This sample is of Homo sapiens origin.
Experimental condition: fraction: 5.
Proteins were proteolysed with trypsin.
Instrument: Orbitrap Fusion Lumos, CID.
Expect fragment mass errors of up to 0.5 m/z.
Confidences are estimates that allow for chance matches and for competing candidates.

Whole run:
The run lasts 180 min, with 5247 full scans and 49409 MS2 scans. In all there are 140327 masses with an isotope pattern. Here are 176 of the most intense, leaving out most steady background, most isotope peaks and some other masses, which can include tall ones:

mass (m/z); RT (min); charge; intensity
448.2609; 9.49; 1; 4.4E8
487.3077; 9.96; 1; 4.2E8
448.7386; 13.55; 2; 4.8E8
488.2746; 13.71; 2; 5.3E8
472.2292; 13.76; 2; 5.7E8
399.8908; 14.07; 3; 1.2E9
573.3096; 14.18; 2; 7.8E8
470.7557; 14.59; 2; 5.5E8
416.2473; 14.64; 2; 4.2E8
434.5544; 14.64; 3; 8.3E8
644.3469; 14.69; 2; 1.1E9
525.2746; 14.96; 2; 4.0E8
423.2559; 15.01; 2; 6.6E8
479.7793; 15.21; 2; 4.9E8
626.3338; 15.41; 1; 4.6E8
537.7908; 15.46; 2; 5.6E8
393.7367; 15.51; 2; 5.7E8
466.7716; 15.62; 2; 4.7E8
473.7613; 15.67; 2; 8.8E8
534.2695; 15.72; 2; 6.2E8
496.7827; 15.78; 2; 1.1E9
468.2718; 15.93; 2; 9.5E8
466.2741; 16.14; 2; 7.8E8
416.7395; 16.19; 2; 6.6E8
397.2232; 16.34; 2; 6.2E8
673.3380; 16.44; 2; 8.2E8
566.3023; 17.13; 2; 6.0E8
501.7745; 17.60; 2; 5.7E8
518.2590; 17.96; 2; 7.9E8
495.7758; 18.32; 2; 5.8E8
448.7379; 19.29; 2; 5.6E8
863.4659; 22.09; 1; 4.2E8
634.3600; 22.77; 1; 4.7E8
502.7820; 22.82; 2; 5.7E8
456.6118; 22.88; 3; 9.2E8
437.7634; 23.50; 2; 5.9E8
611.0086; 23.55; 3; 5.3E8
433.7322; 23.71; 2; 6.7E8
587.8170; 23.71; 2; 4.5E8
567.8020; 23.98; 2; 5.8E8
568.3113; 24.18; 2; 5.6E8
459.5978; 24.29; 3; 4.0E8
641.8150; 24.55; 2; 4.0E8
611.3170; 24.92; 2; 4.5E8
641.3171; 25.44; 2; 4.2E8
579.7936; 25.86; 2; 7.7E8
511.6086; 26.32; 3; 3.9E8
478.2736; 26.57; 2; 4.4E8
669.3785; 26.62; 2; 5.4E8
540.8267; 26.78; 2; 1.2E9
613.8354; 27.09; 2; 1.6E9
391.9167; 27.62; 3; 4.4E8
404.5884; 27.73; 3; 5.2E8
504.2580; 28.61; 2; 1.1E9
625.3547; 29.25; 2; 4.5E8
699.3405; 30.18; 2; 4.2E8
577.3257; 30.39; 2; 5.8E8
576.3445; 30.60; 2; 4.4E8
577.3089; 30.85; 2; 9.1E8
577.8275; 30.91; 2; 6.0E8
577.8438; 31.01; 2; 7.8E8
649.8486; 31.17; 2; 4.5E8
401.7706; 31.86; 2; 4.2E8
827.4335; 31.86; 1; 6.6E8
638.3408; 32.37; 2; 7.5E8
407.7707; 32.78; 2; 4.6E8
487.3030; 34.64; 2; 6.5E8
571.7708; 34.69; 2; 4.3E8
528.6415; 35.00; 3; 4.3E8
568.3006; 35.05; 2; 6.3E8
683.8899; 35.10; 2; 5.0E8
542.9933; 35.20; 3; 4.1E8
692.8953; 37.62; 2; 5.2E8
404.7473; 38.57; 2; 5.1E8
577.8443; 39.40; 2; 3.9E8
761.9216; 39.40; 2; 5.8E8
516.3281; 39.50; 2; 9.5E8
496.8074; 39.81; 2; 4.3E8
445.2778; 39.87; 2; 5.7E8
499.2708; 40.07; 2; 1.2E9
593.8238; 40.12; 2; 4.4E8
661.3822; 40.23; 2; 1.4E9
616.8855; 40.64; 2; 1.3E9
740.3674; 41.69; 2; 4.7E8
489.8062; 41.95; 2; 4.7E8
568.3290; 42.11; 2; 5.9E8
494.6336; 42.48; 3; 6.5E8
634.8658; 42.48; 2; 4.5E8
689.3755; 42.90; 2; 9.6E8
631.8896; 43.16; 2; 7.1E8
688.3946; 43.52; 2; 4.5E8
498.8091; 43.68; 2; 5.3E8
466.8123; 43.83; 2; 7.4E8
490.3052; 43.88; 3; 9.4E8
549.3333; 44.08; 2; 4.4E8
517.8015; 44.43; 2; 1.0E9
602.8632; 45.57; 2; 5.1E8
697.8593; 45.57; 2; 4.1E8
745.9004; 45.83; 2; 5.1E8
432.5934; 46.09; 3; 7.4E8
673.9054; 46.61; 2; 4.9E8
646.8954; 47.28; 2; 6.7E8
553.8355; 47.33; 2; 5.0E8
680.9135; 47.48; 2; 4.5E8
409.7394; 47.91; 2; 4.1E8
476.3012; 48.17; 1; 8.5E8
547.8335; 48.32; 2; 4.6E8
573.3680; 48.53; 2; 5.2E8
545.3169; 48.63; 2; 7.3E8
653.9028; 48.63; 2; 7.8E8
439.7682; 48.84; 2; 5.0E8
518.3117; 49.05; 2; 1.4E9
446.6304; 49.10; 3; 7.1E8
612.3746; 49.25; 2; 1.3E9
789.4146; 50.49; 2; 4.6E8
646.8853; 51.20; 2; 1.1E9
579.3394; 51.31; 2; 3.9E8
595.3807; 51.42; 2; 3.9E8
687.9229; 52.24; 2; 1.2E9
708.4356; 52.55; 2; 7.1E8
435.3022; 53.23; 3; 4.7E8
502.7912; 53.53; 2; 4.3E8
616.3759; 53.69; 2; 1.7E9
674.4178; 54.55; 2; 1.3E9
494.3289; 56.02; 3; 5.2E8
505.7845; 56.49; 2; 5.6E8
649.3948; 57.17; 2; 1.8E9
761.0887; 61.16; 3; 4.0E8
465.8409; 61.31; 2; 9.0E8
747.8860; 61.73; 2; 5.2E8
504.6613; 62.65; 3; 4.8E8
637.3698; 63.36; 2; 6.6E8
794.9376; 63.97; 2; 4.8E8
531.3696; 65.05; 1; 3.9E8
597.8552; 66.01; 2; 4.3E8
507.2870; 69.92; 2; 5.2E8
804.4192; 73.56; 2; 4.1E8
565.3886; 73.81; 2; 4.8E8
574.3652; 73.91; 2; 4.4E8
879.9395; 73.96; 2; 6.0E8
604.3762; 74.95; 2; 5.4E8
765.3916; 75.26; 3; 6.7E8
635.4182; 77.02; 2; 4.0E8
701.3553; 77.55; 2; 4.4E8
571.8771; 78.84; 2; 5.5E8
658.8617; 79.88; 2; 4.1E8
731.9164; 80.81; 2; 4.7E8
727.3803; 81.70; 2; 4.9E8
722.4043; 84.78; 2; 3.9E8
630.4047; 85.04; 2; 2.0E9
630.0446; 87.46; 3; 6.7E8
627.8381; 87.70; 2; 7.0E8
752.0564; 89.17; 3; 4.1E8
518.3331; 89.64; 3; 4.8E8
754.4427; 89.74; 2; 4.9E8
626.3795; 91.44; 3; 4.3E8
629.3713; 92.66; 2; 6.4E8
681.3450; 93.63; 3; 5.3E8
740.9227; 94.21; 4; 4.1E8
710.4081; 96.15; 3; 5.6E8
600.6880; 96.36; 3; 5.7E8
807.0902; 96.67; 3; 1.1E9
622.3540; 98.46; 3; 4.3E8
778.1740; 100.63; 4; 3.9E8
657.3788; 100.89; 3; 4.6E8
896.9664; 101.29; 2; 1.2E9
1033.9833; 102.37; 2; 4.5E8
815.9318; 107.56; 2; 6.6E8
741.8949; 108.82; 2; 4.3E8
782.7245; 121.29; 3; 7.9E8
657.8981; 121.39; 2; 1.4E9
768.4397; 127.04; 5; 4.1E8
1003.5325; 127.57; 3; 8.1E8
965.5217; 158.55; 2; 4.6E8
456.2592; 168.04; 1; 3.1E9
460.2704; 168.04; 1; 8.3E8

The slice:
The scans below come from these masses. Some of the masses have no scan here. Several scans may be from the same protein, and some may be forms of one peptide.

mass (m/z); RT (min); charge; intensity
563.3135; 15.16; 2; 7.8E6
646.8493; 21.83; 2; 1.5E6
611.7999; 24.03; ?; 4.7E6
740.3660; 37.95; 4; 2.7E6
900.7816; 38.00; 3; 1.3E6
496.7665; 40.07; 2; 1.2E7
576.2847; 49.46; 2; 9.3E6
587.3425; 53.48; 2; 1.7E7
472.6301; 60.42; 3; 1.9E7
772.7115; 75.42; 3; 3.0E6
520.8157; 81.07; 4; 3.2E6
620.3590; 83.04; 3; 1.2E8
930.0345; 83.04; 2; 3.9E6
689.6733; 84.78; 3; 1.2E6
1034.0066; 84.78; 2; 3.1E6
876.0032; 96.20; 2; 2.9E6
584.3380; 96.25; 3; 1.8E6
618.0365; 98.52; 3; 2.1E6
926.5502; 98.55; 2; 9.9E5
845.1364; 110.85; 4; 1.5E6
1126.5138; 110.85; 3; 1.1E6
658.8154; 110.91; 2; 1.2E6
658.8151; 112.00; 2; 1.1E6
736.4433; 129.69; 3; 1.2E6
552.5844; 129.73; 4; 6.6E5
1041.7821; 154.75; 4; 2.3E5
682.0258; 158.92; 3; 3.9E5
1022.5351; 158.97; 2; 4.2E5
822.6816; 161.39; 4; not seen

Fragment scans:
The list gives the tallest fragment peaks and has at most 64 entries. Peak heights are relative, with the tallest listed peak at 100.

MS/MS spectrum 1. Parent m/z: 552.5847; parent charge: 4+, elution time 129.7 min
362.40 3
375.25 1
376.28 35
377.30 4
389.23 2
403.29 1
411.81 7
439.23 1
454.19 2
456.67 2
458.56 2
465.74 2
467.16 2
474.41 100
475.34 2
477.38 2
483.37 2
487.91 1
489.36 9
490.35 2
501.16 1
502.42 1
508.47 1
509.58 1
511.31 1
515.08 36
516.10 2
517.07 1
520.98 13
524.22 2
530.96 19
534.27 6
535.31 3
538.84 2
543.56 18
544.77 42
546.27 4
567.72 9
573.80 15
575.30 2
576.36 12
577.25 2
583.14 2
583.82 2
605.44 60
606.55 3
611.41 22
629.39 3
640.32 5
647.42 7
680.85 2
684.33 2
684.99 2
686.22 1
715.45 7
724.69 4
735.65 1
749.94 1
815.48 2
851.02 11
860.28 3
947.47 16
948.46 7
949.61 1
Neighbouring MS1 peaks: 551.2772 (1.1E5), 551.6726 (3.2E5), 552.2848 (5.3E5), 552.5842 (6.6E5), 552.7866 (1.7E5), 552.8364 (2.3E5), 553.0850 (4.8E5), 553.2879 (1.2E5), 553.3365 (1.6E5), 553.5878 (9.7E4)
Shortlist: {"[TMT6plex]-NHEIVPGSLIASIASLK[TMT6plex]": "99%"}
Protein: Serine/threonine-protein kinase RIO2 (RIOK2, Q9BVS4)
Fragment annotation: [(376.28, "y1"), (377.30, "y1 isotope"), (411.81, "b5++"), (489.36, "y2"), (490.35, "y2 isotope"), (576.36, "y3"), (577.25, "y3 isotope"), (629.39, "y4-H2O"), (647.42, "y4"), (724.69, "b12++"), (851.02, "b15-H2O++")]

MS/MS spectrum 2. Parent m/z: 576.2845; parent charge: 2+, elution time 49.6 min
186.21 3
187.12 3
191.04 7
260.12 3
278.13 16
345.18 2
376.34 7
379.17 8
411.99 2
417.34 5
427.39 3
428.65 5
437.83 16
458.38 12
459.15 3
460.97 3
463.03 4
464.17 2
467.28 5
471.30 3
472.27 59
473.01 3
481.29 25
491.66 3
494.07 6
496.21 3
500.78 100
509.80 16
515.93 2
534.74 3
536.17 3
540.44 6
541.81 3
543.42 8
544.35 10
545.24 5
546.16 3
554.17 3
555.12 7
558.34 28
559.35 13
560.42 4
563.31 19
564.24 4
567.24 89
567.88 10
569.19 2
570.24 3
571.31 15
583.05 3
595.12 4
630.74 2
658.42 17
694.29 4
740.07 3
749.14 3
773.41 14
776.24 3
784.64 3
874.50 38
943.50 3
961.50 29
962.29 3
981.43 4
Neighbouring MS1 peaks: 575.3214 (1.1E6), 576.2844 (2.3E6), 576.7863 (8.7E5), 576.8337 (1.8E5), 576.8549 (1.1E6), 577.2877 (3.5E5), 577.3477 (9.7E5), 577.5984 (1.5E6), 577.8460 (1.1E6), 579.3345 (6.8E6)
Shortlist: {"[TMT6plex]-DIISDTSGD": "99%"}
Protein: Annexin A2 (ANXA2, P07355) (or a close relative)
Fragment annotation: [(191.04, "y2"), (260.12, "y3-H2O"), (278.13, "y3"), (345.18, "b1"), (379.17, "y4"), (458.38, "b2"), (543.42, "a3"), (567.24, "precursor-H2O++"), (571.31, "b3"), (658.42, "b4"), (694.29, "y7"), (773.41, "b5"), (874.50, "b6"), (943.50, "b7-H2O"), (961.50, "b7")]

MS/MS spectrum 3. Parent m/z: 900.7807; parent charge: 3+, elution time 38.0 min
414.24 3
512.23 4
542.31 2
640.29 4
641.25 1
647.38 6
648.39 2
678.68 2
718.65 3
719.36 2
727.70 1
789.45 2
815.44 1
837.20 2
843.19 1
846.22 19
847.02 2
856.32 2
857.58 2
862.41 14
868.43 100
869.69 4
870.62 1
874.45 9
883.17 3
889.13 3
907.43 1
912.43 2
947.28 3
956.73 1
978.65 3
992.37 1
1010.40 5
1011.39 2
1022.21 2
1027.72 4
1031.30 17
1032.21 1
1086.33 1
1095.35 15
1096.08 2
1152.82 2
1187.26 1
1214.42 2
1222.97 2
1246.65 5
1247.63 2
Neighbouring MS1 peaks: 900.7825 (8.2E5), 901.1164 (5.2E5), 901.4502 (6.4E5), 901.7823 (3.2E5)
Shortlist: {"[TMT6plex]-S[Phospho]DGAPASDSK[TMT6plex]PGSSEAAPSSK[TMT6plex]": "99%"}
Protein: Brain acid soluble protein 1 (BASP1, P80723)
Fragment annotation: [(414.24, "b2-H3PO4"), (512.23, "b2"), (542.31, "b4-H3PO4"), (640.29, "b4"), (641.25, "b4 isotope"), (647.38, "y4"), (648.39, "y4 isotope"), (789.45, "y6"), (846.22, "y13++"), (868.43, "precursor-H3PO4+++"), (912.43, "b8-H3PO4"), (978.65, "b17-H3PO4++"), (1010.40, "b8"), (1011.39, "b8 isotope"), (1027.72, "b17++"), (1031.30, "y17++"), (1095.35, "y19++"), (1152.82, "y20++"), (1246.65, "y11"), (1247.63, "y11 isotope")]

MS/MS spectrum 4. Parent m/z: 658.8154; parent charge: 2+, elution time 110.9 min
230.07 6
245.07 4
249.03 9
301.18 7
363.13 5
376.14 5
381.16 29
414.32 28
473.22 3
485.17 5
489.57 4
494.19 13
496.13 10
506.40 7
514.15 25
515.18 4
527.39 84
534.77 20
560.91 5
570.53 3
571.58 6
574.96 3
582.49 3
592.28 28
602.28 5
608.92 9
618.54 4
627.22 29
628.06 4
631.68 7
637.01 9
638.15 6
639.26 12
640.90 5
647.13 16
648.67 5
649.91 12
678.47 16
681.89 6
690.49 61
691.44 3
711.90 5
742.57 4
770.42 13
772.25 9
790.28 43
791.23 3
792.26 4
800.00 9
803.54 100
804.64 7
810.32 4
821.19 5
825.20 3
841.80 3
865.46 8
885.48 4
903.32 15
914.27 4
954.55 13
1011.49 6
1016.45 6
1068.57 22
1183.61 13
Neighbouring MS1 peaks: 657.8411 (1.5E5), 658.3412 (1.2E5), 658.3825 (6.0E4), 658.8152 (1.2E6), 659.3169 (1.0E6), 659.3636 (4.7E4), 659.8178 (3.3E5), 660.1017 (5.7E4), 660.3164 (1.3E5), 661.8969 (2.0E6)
Shortlist: {"[TMT6plex]-ALLYLC[Trioxidation]GGDD": "90%"}
Protein: Annexin A2 (ANXA2, P07355) (or a close relative)
Fragment annotation: [(249.03, "y2"), (301.18, "b1"), (363.13, "y4"), (414.32, "b2"), (496.13, "y5-H2O"), (514.15, "y5"), (515.18, "y5 isotope"), (527.39, "b3"), (627.22, "y6"), (628.06, "y6 isotope"), (649.91, "precursor-H2O++"), (690.49, "b4"), (691.44, "b4 isotope"), (772.25, "y7-H2O"), (790.28, "y7"), (791.23, "y7 isotope"), (803.54, "b5"), (804.64, "b5 isotope"), (903.32, "y8"), (954.55, "b6"), (1011.49, "b7"), (1016.45, "y9"), (1068.57, "b8"), (1183.61, "b9")]

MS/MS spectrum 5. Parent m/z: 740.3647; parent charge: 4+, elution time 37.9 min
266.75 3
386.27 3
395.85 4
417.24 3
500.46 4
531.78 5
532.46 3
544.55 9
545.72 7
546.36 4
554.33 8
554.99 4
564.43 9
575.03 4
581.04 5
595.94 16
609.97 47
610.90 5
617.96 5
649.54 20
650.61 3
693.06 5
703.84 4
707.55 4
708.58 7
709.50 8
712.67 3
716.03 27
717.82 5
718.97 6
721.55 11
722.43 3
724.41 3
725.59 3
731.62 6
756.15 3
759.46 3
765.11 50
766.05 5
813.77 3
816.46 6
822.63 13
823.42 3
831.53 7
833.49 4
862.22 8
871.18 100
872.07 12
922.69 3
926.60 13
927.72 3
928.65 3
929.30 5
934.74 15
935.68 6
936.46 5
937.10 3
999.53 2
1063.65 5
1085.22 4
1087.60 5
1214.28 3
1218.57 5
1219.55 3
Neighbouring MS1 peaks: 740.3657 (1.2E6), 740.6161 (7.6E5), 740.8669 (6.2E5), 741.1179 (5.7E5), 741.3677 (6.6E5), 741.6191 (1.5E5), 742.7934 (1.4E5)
Shortlist: {"[TMT6plex]-RSEAC[Carbamidomethyl]PC[Carbamidomethyl]QPDSGSPLPAEEEK[TMT6plex]R": "99%"}
Protein: Protein scribble homolog (SCRIB, Q14160)
Fragment annotation: [(386.27, "b1"), (532.46, "y2"), (544.55, "y7++"), (609.97, "b8++"), (649.54, "y9++ or b9-H2O++"), (709.50, "y17+++"), (716.03, "b10++"), (721.55, "y11++"), (759.46, "b11++"), (765.11, "y12++"), (816.46, "b5-NH3"), (822.63, "y13++ or b13-H2O++"), (831.53, "b13++"), (833.49, "b5"), (862.22, "y14-H2O++"), (871.18, "y14++"), (934.74, "y15++"), (1063.65, "y17++"), (1085.22, "b18++"), (1087.60, "y7"), (1214.28, "b20++"), (1218.57, "b8"), (1219.55, "b8 isotope")]

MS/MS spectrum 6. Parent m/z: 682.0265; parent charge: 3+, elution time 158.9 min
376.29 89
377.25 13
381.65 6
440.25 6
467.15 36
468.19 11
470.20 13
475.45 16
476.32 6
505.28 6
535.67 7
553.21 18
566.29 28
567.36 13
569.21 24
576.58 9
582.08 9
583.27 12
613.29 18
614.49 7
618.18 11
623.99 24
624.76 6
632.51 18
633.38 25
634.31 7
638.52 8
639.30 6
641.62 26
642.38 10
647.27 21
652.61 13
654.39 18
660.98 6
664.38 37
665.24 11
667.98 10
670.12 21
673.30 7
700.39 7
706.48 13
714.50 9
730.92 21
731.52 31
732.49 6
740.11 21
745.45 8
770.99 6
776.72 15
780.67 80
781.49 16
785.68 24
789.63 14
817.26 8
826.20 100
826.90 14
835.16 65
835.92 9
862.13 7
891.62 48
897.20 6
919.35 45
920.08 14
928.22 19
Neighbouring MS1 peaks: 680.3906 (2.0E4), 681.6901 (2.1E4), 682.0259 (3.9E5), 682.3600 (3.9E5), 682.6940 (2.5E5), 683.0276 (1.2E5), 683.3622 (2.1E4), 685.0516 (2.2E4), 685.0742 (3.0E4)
Shortlist: {"[Acetyl]-M[Oxidation]NYVGQLAETVFGTVK[TMT6plex]": "99%"}
Protein: Phosphatidate phosphatase LPIN3 (LPIN3, Q9BQK8)
Fragment annotation: [(376.29, "y1"), (377.25, "y1 isotope"), (467.15, "b3"), (468.19, "b3 isotope"), (475.45, "y2"), (476.32, "y2 isotope"), (566.29, "b4"), (567.36, "b4 isotope"), (576.58, "y3"), (583.27, "b10++"), (623.99, "b11-H2O++"), (633.38, "y4"), (634.31, "y4 isotope"), (706.48, "b12++"), (740.11, "y12++"), (780.67, "y5"), (781.49, "y5 isotope"), (785.68, "b14++"), (789.63, "y13++"), (826.20, "b15-H2O++"), (835.16, "b15++"), (928.22, "y15++")]

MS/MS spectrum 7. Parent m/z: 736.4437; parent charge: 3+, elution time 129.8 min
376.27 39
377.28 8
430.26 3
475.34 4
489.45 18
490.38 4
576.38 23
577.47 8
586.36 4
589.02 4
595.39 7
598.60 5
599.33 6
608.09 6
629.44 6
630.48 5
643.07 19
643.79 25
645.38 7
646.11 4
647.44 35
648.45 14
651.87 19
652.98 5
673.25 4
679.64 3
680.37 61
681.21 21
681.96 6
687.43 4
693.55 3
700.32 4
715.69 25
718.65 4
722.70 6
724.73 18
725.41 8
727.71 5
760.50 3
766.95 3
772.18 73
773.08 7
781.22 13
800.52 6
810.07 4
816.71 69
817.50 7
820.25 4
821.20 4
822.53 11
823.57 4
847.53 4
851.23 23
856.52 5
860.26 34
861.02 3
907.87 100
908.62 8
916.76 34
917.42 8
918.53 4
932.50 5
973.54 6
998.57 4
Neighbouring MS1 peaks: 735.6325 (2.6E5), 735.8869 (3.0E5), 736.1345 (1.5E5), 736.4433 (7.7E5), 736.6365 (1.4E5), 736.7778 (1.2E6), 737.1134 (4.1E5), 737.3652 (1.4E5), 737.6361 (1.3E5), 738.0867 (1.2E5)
The same neutral mass as scan 1, at another charge and at about the same time. Shared peaks include that scan's b12++, y1, y2, y3 and y4.
Shortlist: {"[TMT6plex]-NHEIVPGSLIASIASLK[TMT6plex]": "99%"}
Protein: Serine/threonine-protein kinase RIO2 (RIOK2, Q9BVS4)
Fragment annotation: [(376.27, "y1"), (377.28, "y1 isotope"), (489.45, "y2"), (490.38, "y2 isotope"), (576.38, "y3"), (577.47, "y3 isotope"), (629.44, "y4-H2O"), (647.44, "y4"), (648.45, "y4 isotope"), (693.55, "y12++"), (715.69, "b12-H2O++"), (724.73, "b12++"), (760.50, "y5"), (772.18, "b13-H2O++"), (781.22, "b13++"), (816.71, "b14++"), (822.53, "b5"), (823.57, "b5 isotope"), (847.53, "y6"), (851.23, "b15-H2O++"), (860.26, "b15++"), (916.76, "b16++")]

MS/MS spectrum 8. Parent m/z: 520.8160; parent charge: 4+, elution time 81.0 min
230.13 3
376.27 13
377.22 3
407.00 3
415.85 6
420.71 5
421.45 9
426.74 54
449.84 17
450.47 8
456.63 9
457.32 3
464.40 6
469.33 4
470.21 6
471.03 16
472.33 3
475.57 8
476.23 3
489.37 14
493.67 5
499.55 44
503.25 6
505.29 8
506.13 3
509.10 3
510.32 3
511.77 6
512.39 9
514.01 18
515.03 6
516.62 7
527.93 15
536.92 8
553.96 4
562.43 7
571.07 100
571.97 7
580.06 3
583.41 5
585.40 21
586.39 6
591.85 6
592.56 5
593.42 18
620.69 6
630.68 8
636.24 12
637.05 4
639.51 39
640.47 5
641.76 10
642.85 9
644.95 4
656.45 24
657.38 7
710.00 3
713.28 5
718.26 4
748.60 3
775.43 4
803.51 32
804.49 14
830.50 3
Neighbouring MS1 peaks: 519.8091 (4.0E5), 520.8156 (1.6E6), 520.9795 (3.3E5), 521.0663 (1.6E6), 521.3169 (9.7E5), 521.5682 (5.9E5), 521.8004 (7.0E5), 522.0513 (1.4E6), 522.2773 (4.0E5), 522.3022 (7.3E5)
Shortlist: {"[TMT6plex]-LLEAFHNQGPVIK[TMT6plex]R": "99%"}
Protein: Small ribosomal subunit protein uS7m (MRPS7, Q9Y2R9)
Fragment annotation: [(421.45, "y5++"), (426.74, "y9+++"), (449.84, "y6++"), (471.03, "b6++"), (499.55, "y11+++"), (514.01, "y7++"), (527.93, "b7++"), (571.07, "y8++"), (585.40, "b3"), (586.39, "b3 isotope"), (636.24, "b13+++"), (639.51, "y9++"), (656.45, "b4"), (657.38, "b4 isotope"), (748.60, "y11++"), (803.51, "b5"), (804.49, "b5 isotope")]

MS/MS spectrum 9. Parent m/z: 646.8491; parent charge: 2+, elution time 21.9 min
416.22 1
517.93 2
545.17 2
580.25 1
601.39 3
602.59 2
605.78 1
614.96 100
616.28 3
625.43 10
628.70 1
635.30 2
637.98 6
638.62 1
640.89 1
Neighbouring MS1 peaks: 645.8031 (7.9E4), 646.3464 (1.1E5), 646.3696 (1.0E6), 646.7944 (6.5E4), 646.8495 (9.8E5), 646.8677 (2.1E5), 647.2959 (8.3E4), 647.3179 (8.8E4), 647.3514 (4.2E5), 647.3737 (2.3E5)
Shortlist: {"[TMT6plex]-GEEM[Oxidation]PAGK[TMT6plex]": "90%"}
Protein: RNA exonuclease 4 (REXO4, Q9GZR2)
Fragment annotation: [(601.39, "y4"), (637.98, "precursor-H2O++")]

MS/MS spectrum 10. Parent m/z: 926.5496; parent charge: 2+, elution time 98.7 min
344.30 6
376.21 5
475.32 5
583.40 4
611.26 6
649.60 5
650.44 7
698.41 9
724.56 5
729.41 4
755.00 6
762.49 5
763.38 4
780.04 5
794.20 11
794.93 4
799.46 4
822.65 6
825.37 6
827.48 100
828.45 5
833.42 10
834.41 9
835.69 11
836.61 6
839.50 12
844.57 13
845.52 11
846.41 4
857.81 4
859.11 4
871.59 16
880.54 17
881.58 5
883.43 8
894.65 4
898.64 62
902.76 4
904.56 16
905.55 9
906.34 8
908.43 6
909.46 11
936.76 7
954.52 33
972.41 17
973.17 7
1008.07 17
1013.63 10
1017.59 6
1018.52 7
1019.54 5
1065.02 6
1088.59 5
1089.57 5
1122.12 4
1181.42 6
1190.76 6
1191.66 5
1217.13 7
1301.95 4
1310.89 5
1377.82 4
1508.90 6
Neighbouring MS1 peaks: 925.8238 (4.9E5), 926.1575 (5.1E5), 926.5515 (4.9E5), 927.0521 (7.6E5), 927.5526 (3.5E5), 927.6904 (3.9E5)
Shortlist: {"[TMT6plex]-NPGLLDDPNLVVK[TMT6plex]": "99%"}
Protein: Phosphatidate phosphatase LPIN3 (LPIN3, Q9BQK8)
Fragment annotation: [(344.30, "b1"), (376.21, "y1"), (475.32, "y2"), (583.40, "a4"), (611.26, "b4"), (724.56, "b5"), (755.00, "y12++"), (839.50, "b6"), (880.54, "y6-H2O"), (898.64, "y6"), (954.52, "b7"), (1013.63, "y7"), (1377.82, "b11"), (1508.90, "y12")]

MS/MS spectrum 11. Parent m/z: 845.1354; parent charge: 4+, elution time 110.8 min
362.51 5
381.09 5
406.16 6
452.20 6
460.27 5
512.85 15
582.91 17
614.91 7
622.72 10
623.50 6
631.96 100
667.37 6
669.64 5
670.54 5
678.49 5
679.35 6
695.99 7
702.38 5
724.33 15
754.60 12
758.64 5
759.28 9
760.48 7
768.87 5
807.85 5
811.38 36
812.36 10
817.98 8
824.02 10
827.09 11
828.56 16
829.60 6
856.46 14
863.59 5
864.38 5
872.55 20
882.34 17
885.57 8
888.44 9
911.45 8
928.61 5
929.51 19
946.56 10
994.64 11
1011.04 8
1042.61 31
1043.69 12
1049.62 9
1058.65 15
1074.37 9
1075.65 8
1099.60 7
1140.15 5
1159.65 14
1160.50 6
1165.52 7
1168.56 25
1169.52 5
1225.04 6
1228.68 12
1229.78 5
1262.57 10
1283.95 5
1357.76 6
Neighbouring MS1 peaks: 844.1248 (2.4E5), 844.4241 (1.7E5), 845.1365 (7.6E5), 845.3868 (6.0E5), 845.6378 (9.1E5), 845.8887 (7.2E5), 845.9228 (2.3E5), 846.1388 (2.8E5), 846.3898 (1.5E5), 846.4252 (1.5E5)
Shortlist: {"[TMT6plex]-LALDGETLGEEEQEDEQPPWASPS[Phospho]PTSR": "90%", "[TMT6plex]-LALDGETLGEEEQEDEQPPWASPSPTS[Phospho]R": "5%"}
Protein: Protein scribble homolog (SCRIB, Q14160)
Fragment annotation (first sequence): [(406.16, "y7++"), (460.27, "y4"), (582.91, "y11-H3PO4++"), (631.96, "y11++"), (695.99, "y12++"), (724.33, "y6"), (768.87, "y14-H3PO4++"), (811.38, "y7"), (812.36, "y7 isotope"), (817.98, "y14++"), (828.56, "b6"), (829.60, "b6 isotope"), (863.59, "b14-H2O++"), (872.55, "b14++"), (882.34, "y8"), (911.45, "b7-H2O"), (929.51, "b7"), (946.56, "y16++"), (994.64, "b16++"), (1011.04, "y17++"), (1042.61, "b8"), (1043.69, "b8 isotope"), (1049.62, "b17-H2O++"), (1058.65, "b17++"), (1075.65, "y18++"), (1099.60, "b9"), (1140.15, "y19++"), (1159.65, "y20-H2O++"), (1165.52, "y10"), (1168.56, "y20++"), (1225.04, "y21++"), (1228.68, "b10"), (1229.78, "b10 isotope"), (1262.57, "y11"), (1357.76, "b11")]

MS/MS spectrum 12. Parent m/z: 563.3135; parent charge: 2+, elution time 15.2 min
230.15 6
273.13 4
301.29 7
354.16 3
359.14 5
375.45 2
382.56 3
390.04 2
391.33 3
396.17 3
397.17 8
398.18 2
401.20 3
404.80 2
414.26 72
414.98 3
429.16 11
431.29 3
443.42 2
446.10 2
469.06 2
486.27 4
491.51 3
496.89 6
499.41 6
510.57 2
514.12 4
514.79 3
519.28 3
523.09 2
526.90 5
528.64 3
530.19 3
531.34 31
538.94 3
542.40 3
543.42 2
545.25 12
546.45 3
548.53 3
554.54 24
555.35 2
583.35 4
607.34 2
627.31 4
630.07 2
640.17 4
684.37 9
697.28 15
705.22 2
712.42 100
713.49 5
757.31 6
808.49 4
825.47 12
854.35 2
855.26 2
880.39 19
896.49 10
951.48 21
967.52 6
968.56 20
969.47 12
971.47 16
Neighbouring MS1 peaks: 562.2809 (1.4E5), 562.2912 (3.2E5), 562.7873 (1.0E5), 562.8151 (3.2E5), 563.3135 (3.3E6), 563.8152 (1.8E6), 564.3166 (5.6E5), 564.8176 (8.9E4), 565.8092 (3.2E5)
Shortlist: {"[TMT6plex]-AQGPEPAAR": "99%"}
Protein: Codanin-1 (CDAN1, Q8IWY9)
Fragment annotation: [(273.13, "a1"), (301.29, "b1"), (397.17, "y4-NH3"), (398.18, "y4-NH3 isotope"), (401.20, "a2"), (414.26, "y4"), (429.16, "b2"), (486.27, "b3"), (554.54, "precursor-H2O++"), (583.35, "b4"), (684.37, "a5"), (697.28, "y7"), (712.42, "b5"), (713.49, "b5 isotope"), (808.49, "y8-NH3"), (825.47, "y8"), (880.39, "b7"), (951.48, "b8")]

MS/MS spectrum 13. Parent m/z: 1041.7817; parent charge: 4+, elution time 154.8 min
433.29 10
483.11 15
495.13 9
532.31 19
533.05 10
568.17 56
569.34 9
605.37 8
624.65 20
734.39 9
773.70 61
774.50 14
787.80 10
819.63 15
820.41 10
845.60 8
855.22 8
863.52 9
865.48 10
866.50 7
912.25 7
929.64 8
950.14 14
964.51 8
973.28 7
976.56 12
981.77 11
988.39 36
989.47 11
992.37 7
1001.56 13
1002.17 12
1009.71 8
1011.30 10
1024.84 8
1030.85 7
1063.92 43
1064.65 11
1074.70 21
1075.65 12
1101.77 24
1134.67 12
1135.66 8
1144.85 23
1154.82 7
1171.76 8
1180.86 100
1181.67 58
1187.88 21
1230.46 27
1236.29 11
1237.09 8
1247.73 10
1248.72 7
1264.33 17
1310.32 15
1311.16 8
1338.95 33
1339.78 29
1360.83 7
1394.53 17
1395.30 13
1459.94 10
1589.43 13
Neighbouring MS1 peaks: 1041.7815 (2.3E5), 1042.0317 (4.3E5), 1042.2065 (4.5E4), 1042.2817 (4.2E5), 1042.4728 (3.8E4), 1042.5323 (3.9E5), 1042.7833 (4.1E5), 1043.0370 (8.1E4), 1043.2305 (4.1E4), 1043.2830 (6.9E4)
Shortlist: {"[TMT6plex]-LPQPEAVVALLQGMQPDGEGPVAPGGWHN[Deamidated]GPHAPWAPR": "75%", "another sequence or form": "25%"}
Protein: Protein scribble homolog (SCRIB, Q14160), if the peptide is right
Fragment annotation: [(568.17, "b3"), (569.34, "b3 isotope"), (773.70, "b13++"), (865.48, "b6"), (866.50, "b6 isotope"), (964.51, "b7"), (981.77, "y19++"), (988.39, "y9"), (989.47, "y9 isotope"), (1074.70, "y21++"), (1134.67, "b9"), (1135.66, "b9 isotope"), (1180.86, "y23++"), (1247.73, "b10"), (1248.72, "b10 isotope"), (1264.33, "b23++"), (1310.32, "y25++"), (1338.95, "y26++"), (1360.83, "b11")]

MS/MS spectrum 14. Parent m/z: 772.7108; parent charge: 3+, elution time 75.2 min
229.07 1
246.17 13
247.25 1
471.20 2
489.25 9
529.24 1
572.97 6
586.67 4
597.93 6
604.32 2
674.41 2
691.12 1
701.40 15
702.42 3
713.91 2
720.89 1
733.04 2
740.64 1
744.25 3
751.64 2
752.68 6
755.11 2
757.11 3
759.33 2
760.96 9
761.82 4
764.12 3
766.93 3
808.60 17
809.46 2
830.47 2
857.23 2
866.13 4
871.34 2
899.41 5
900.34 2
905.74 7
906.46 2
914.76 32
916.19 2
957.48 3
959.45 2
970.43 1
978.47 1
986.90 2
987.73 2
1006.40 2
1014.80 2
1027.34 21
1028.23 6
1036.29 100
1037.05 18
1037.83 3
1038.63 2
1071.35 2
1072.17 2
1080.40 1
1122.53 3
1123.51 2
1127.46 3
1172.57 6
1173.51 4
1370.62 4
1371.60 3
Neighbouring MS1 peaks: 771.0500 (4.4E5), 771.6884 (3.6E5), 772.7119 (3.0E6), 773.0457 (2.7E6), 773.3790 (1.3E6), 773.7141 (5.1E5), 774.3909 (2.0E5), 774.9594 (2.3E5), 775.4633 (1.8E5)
Shortlist: {"[TMT6plex]-RAEDGSVIDYELIDQDAR + a sodium ion in place of a proton (+21.982 Da) (site open)": "90%"}
Protein: Annexin A2 (ANXA2, P07355)
Fragment annotation: [(246.17, "y2"), (489.25, "y4"), (597.93, "b9++"), (604.32, "y5"), (701.40, "b4"), (702.42, "b4 isotope"), (766.93, "precursor-H2O+++"), (808.60, "y14++"), (866.13, "y15++"), (914.76, "b14++"), (1027.34, "b16-H2O++"), (1036.29, "b16++"), (1122.53, "y9"), (1123.51, "y9 isotope")]

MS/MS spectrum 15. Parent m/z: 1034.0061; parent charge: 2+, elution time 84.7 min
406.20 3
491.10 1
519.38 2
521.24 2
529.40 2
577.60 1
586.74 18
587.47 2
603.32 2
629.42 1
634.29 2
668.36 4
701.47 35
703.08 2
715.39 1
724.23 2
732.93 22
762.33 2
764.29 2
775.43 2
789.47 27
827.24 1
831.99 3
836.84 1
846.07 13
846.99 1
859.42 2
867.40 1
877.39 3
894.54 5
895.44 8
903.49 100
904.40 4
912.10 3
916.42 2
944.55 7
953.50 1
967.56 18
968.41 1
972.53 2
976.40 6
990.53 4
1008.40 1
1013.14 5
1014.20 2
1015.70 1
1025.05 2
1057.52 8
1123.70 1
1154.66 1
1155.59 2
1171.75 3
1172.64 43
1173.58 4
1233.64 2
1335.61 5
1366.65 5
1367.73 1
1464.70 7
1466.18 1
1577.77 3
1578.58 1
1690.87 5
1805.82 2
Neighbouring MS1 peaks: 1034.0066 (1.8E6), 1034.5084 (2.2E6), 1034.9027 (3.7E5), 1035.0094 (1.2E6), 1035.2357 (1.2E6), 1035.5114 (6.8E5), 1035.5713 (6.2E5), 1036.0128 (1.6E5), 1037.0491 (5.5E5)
Shortlist: {"[TMT6plex]-RAEDGSVIDYELIDQD": "99%"}
Protein: Annexin A2 (ANXA2, P07355) (or a close relative)
Fragment annotation: [(529.40, "b8++"), (586.74, "b9++"), (603.32, "y5"), (668.36, "b10++"), (701.47, "b4"), (732.93, "b11++"), (789.47, "b12++"), (846.07, "b13++"), (877.39, "y7-H2O"), (895.44, "y7"), (903.49, "b14++"), (944.55, "b7"), (967.56, "b15++"), (1057.52, "b8"), (1155.59, "b9-NH3"), (1172.64, "b9"), (1173.58, "b9 isotope"), (1335.61, "b10"), (1366.65, "y12"), (1367.73, "y12 isotope"), (1577.77, "b12"), (1578.58, "b12 isotope"), (1690.87, "b13")]

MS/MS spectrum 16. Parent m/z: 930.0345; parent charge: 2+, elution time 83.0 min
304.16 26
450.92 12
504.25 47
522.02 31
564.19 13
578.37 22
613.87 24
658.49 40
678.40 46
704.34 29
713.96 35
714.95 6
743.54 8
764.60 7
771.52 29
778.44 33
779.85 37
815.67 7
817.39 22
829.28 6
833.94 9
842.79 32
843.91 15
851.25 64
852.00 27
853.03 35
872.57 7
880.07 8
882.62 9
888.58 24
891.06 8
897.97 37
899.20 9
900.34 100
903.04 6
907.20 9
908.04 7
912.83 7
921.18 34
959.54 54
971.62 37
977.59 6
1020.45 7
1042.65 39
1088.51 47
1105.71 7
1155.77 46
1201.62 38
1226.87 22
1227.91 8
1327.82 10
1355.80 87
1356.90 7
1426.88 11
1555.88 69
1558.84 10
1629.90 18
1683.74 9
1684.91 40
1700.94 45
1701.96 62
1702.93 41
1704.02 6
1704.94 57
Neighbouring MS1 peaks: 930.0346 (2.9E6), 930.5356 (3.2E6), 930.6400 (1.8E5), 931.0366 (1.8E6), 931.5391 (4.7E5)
Shortlist: {"[TMT6plex]-AK[TMT6plex]LEAAIAEAEER": "99%"}
Protein: Keratin, type II cytoskeletal 7 (KRT7, P08729) (or a close relative)
Fragment annotation: [(304.16, "y2"), (504.25, "y4"), (522.02, "b6++"), (578.37, "b7++"), (613.87, "b8++"), (658.49, "b2"), (678.40, "b9++"), (704.34, "y6"), (713.96, "b10++"), (743.54, "a3"), (771.52, "b3"), (778.44, "b11++"), (779.85, "y12++"), (817.39, "y7"), (833.94, "b12-H2O++"), (872.57, "a4"), (882.62, "b4-H2O"), (888.58, "y8"), (921.18, "precursor-H2O++"), (959.54, "y9"), (971.62, "b5"), (1042.65, "b6"), (1088.51, "y10"), (1155.77, "b7"), (1201.62, "y11"), (1226.87, "b8"), (1227.91, "b8 isotope"), (1327.82, "a9"), (1355.80, "b9"), (1356.90, "b9 isotope"), (1426.88, "b10"), (1555.88, "b11"), (1558.84, "y12"), (1684.91, "b12")]

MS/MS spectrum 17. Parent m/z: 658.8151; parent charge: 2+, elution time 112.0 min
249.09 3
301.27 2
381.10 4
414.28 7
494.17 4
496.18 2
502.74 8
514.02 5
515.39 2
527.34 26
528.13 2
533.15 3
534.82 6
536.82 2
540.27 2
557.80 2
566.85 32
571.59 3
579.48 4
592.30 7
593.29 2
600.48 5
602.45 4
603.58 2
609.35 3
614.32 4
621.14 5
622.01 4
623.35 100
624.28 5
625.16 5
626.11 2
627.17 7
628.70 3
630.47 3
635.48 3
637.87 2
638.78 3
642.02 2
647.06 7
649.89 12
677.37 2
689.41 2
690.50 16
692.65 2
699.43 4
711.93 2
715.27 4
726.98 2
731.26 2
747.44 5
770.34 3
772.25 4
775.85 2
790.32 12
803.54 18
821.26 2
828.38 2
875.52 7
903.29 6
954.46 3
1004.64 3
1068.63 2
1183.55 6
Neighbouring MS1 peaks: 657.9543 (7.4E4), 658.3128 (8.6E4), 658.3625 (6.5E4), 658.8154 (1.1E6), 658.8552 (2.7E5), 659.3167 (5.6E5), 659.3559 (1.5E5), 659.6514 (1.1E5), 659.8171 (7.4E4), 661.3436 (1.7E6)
Same precursor as scan 4. The peaks in common include that scan's b6, b8, b9, y2, y5, y6, y7 and y8.
Shortlist: {"[TMT6plex]-ALLYLC[Trioxidation]GGDD": "90%"}
Protein: Annexin A2 (ANXA2, P07355) (or a close relative)
Fragment annotation: [(249.09, "y2"), (414.28, "b2"), (514.02, "y5"), (527.34, "b3"), (627.17, "y6"), (649.89, "precursor-H2O++"), (690.50, "b4"), (772.25, "y7-H2O"), (790.32, "y7"), (803.54, "b5"), (903.29, "y8"), (954.46, "b6"), (1068.63, "b8"), (1183.55, "b9")]

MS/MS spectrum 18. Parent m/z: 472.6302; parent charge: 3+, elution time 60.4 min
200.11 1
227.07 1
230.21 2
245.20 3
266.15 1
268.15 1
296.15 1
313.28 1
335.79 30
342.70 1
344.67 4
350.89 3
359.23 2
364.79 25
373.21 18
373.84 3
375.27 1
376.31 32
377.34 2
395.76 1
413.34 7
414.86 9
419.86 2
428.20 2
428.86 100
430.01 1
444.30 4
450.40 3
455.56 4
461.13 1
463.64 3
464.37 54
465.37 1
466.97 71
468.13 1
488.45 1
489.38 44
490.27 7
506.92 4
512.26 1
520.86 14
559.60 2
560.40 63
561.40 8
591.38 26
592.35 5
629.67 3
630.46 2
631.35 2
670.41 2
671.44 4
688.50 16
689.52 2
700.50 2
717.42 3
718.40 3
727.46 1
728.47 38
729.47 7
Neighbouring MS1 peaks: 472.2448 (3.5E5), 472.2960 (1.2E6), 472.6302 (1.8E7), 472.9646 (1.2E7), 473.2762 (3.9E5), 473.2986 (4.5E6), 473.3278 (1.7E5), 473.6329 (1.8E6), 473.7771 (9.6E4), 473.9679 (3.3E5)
Shortlist: {"[TMT6plex]-TIFHQALK[TMT6plex]": "99%"}
Protein: Small ribosomal subunit protein uS7m (MRPS7, Q9Y2R9)
Fragment annotation: [(245.20, "y2++"), (344.67, "y4++"), (364.79, "b4++"), (376.31, "y1"), (377.34, "y1 isotope"), (413.34, "y5++"), (428.86, "b5++"), (444.30, "b2"), (464.37, "b6++"), (466.97, "precursor-H2O+++"), (489.38, "y2"), (490.27, "y2 isotope"), (520.86, "b7++"), (560.40, "y3"), (561.40, "y3 isotope"), (591.38, "b3"), (592.35, "b3 isotope"), (671.44, "y4-NH3"), (688.50, "y4"), (689.52, "y4 isotope"), (728.47, "b4"), (729.47, "b4 isotope")]

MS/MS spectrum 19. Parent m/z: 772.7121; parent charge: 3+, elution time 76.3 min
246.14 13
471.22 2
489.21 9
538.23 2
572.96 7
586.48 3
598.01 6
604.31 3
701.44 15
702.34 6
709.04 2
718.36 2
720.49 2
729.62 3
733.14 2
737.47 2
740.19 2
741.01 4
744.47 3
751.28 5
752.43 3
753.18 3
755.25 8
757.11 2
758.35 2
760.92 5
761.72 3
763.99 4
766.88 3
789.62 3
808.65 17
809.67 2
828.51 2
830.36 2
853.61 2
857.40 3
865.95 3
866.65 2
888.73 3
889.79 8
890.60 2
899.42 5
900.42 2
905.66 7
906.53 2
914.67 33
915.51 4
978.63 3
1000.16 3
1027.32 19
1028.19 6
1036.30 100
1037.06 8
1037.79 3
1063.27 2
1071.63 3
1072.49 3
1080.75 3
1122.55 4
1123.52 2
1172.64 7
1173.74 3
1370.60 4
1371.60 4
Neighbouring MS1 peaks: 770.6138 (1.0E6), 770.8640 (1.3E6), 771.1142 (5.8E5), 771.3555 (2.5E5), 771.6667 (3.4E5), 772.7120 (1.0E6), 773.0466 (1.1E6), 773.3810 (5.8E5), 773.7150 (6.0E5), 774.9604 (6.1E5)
Same precursor as scan 14. A modification may sit on another residue here, which would move the fragments between the two sites. Shared peaks include scan 14's b4, b14++, b16++, y2, y4, y5, y14++ and y15++.
Shortlist: {"[TMT6plex]-RAEDGSVIDYELIDQDAR with a sodium ion in place of a proton (+21.982 Da) (unlocalised)": "90%"}
Protein: Annexin A2 (ANXA2, P07355)
Fragment annotation: [(246.14, "y2"), (489.21, "y4"), (572.96, "y9++"), (586.48, "b3"), (604.31, "y5"), (701.44, "b4"), (702.34, "b4 isotope"), (758.35, "b5"), (766.88, "precursor-H2O+++"), (808.65, "y14++"), (865.95, "y15++"), (914.67, "b14++"), (978.63, "b15++"), (1027.32, "b16-H2O++"), (1036.30, "b16++"), (1071.63, "b17++"), (1172.64, "b9"), (1173.74, "b9 isotope")]

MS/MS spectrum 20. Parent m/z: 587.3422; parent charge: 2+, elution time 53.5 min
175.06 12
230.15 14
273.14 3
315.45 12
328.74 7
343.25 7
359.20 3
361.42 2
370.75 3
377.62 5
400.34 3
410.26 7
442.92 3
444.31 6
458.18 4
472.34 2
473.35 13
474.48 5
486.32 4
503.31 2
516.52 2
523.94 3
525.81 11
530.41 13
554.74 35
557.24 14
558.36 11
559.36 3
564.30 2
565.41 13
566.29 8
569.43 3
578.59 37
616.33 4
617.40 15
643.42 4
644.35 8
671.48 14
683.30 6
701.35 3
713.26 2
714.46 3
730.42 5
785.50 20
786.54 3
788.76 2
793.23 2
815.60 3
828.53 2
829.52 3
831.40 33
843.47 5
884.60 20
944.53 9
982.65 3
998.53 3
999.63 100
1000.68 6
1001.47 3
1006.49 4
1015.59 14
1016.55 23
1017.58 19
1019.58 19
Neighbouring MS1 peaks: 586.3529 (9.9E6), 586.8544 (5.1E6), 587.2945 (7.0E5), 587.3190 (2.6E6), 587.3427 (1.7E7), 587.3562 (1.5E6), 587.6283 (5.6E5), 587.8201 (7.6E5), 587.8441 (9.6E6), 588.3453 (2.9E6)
Shortlist: {"[TMT6plex]-LTNLNVDR": "95%"}
Protein: Protein scribble homolog (SCRIB, Q14160)
Fragment annotation: [(175.06, "y1"), (273.14, "y2-NH3"), (343.25, "b1"), (444.31, "b2"), (486.32, "y4-NH3"), (503.31, "y4"), (530.41, "a3"), (558.36, "b3"), (559.36, "b3 isotope"), (578.59, "precursor-H2O++"), (616.33, "y5"), (643.42, "a4"), (671.48, "b4"), (730.42, "y6"), (785.50, "b5"), (786.54, "b5 isotope"), (831.40, "y7"), (884.60, "b6"), (982.65, "b7-NH3"), (999.63, "b7"), (1000.68, "b7 isotope")]

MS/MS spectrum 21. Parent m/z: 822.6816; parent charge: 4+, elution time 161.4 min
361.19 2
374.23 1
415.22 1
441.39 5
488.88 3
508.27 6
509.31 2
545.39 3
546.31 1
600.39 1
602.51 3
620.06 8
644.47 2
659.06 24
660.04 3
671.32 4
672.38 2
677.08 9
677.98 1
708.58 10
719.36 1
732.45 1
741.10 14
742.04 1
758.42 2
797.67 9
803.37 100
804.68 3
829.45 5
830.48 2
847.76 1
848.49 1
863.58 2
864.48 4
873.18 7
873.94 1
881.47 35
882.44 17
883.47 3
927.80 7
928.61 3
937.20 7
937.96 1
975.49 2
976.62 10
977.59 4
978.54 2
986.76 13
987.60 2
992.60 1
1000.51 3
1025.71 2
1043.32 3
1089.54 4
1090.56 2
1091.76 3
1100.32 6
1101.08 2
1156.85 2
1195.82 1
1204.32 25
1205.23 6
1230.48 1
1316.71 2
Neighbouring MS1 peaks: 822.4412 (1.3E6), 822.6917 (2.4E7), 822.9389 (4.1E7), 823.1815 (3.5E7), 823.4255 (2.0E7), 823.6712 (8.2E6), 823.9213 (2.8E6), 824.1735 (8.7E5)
Shortlist: {"[TMT6plex]-GDLENAFLNLVQC[Trioxidation]IQNK[TMT6plex]PLYFADR": "90%"}
Protein: Annexin A2 (ANXA2, P07355)
Fragment annotation: [(441.39, "y7++"), (508.27, "y4"), (509.31, "y4 isotope"), (620.06, "y8++"), (659.06, "b10++"), (671.32, "y5"), (672.38, "y5 isotope"), (677.08, "y9++"), (708.58, "b11++"), (741.10, "y10++"), (758.42, "b5"), (797.67, "y11++"), (803.37, "b17+++"), (829.45, "b6"), (830.48, "b6 isotope"), (873.18, "y12++"), (881.47, "y7"), (882.44, "y7 isotope"), (937.20, "y13++"), (976.62, "b7"), (986.76, "y14++"), (1025.71, "b16++"), (1043.32, "y15++"), (1089.54, "b8"), (1090.56, "b8 isotope"), (1100.32, "y16++"), (1204.32, "b17++")]

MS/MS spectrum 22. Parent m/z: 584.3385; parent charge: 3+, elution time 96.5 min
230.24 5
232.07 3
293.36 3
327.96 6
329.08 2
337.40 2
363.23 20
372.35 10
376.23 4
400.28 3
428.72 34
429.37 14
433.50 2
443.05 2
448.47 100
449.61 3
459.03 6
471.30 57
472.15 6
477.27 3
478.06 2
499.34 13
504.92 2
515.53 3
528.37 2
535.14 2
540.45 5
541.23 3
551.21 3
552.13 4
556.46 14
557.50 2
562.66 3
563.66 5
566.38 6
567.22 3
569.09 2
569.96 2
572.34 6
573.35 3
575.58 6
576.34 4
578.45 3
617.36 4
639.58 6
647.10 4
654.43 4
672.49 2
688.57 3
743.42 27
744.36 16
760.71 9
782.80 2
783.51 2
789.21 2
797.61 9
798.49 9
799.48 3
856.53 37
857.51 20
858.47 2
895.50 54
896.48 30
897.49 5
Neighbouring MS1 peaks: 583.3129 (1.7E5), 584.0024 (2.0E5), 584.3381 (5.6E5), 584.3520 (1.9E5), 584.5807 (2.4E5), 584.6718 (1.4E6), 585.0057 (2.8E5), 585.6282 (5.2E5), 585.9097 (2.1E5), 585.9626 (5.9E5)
Shortlist: {"[TMT6plex]-NQLSALPPELGNLR": "99%"}
Protein: Protein scribble homolog (SCRIB, Q14160)
Fragment annotation: [(372.35, "b5++"), (428.72, "b6++"), (448.47, "y8++"), (477.27, "b7++"), (504.92, "y9++"), (540.45, "y10++"), (572.34, "y5"), (573.35, "y5 isotope"), (672.49, "b4"), (743.42, "b5"), (744.36, "b5 isotope"), (856.53, "b6"), (857.51, "b6 isotope"), (895.50, "y8"), (896.48, "y8 isotope")]

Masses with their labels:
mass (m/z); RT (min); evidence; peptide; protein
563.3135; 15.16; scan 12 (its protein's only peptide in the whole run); [TMT6plex]-AQGPEPAAR; CDAN1 (rests on one peptide)
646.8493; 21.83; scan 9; [TMT6plex]-GEEM[Oxidation]PAGK[TMT6plex]; REXO4
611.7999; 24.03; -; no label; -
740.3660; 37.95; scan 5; [TMT6plex]-RSEAC[Carbamidomethyl]PC[Carbamidomethyl]QPDSGSPLPAEEEK[TMT6plex]R; SCRIB
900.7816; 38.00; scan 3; [TMT6plex]-S[Phospho]DGAPASDSK[TMT6plex]PGSSEAAPSSK[TMT6plex]; BASP1
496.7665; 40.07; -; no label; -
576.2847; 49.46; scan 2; [TMT6plex]-DIISDTSGD; ANXA2 (or a close relative)
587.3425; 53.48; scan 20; [TMT6plex]-LTNLNVDR; SCRIB
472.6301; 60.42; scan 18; [TMT6plex]-TIFHQALK[TMT6plex]; MRPS7
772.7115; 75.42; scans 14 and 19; [TMT6plex]-RAEDGSVIDYELIDQDAR plus a sodium ion in place of a proton (+21.982 Da), site not determined; ANXA2
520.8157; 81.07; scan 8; [TMT6plex]-LLEAFHNQGPVIK[TMT6plex]R; MRPS7
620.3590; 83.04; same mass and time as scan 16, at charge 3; [TMT6plex]-AK[TMT6plex]LEAAIAEAEER; KRT7 (or a close relative)
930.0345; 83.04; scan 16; [TMT6plex]-AK[TMT6plex]LEAAIAEAEER; KRT7 (or a close relative)
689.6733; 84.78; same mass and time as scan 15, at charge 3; [TMT6plex]-RAEDGSVIDYELIDQD; ANXA2 (or a close relative)
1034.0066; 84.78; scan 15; [TMT6plex]-RAEDGSVIDYELIDQD; ANXA2 (or a close relative)
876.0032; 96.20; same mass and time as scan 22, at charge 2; [TMT6plex]-NQLSALPPELGNLR; SCRIB
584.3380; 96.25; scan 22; [TMT6plex]-NQLSALPPELGNLR; SCRIB
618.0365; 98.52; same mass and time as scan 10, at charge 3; [TMT6plex]-NPGLLDDPNLVVK[TMT6plex]; LPIN3
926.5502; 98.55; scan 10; [TMT6plex]-NPGLLDDPNLVVK[TMT6plex]; LPIN3
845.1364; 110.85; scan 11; [TMT6plex]-LALDGETLGEEEQEDEQPPWASPS[Phospho]PTSR (site uncertain); SCRIB
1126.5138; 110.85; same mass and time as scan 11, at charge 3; [TMT6plex]-LALDGETLGEEEQEDEQPPWASPS[Phospho]PTSR (site uncertain); SCRIB
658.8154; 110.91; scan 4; [TMT6plex]-ALLYLC[Trioxidation]GGDD; ANXA2 (or a close relative)
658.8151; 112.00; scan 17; [TMT6plex]-ALLYLC[Trioxidation]GGDD; ANXA2 (or a close relative)
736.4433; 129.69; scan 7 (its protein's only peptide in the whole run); [TMT6plex]-NHEIVPGSLIASIASLK[TMT6plex]; RIOK2 (rests on one peptide)
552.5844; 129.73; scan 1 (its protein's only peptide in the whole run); [TMT6plex]-NHEIVPGSLIASIASLK[TMT6plex]; RIOK2 (rests on one peptide)
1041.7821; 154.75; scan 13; [TMT6plex]-LPQPEAVVALLQGMQPDGEGPVAPGGWHN[Deamidated]GPHAPWAPR (uncertain); SCRIB, if the peptide is right
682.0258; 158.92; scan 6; [Acetyl]-M[Oxidation]NYVGQLAETVFGTVK[TMT6plex]; LPIN3
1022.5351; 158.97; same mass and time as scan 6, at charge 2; [Acetyl]-M[Oxidation]NYVGQLAETVFGTVK[TMT6plex]; LPIN3
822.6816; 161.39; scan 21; [TMT6plex]-GDLENAFLNLVQC[Trioxidation]IQNK[TMT6plex]PLYFADR; ANXA2

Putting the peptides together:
- Scans 2, 4, 14, 15, 17, 19 and 21: 5 peptides of Annexin A2 (ANXA2, P07355). These scans cover residues 158-166, 179-196, 250-273 and 330-339 of its 339 residues. 3 of the peptides could also come from a close relative.
- Scans 5, 11, 20 and 22: 4 peptides of Protein scribble homolog (SCRIB, Q14160). These scans cover residues 207-220, 314-321, 492-513 and 1416-1443 of its 1655 residues. Scan 13 may belong here too.
- Scans 6 and 10: 2 peptides of Phosphatidate phosphatase LPIN3 (LPIN3, Q9BQK8). These scans cover residues 1-16 and 470-482 of its 851 residues.
- Scans 8 and 18: 2 peptides of Small ribosomal subunit protein uS7m (MRPS7, Q9Y2R9). These scans cover residues 143-150 and 209-222 of its 242 residues.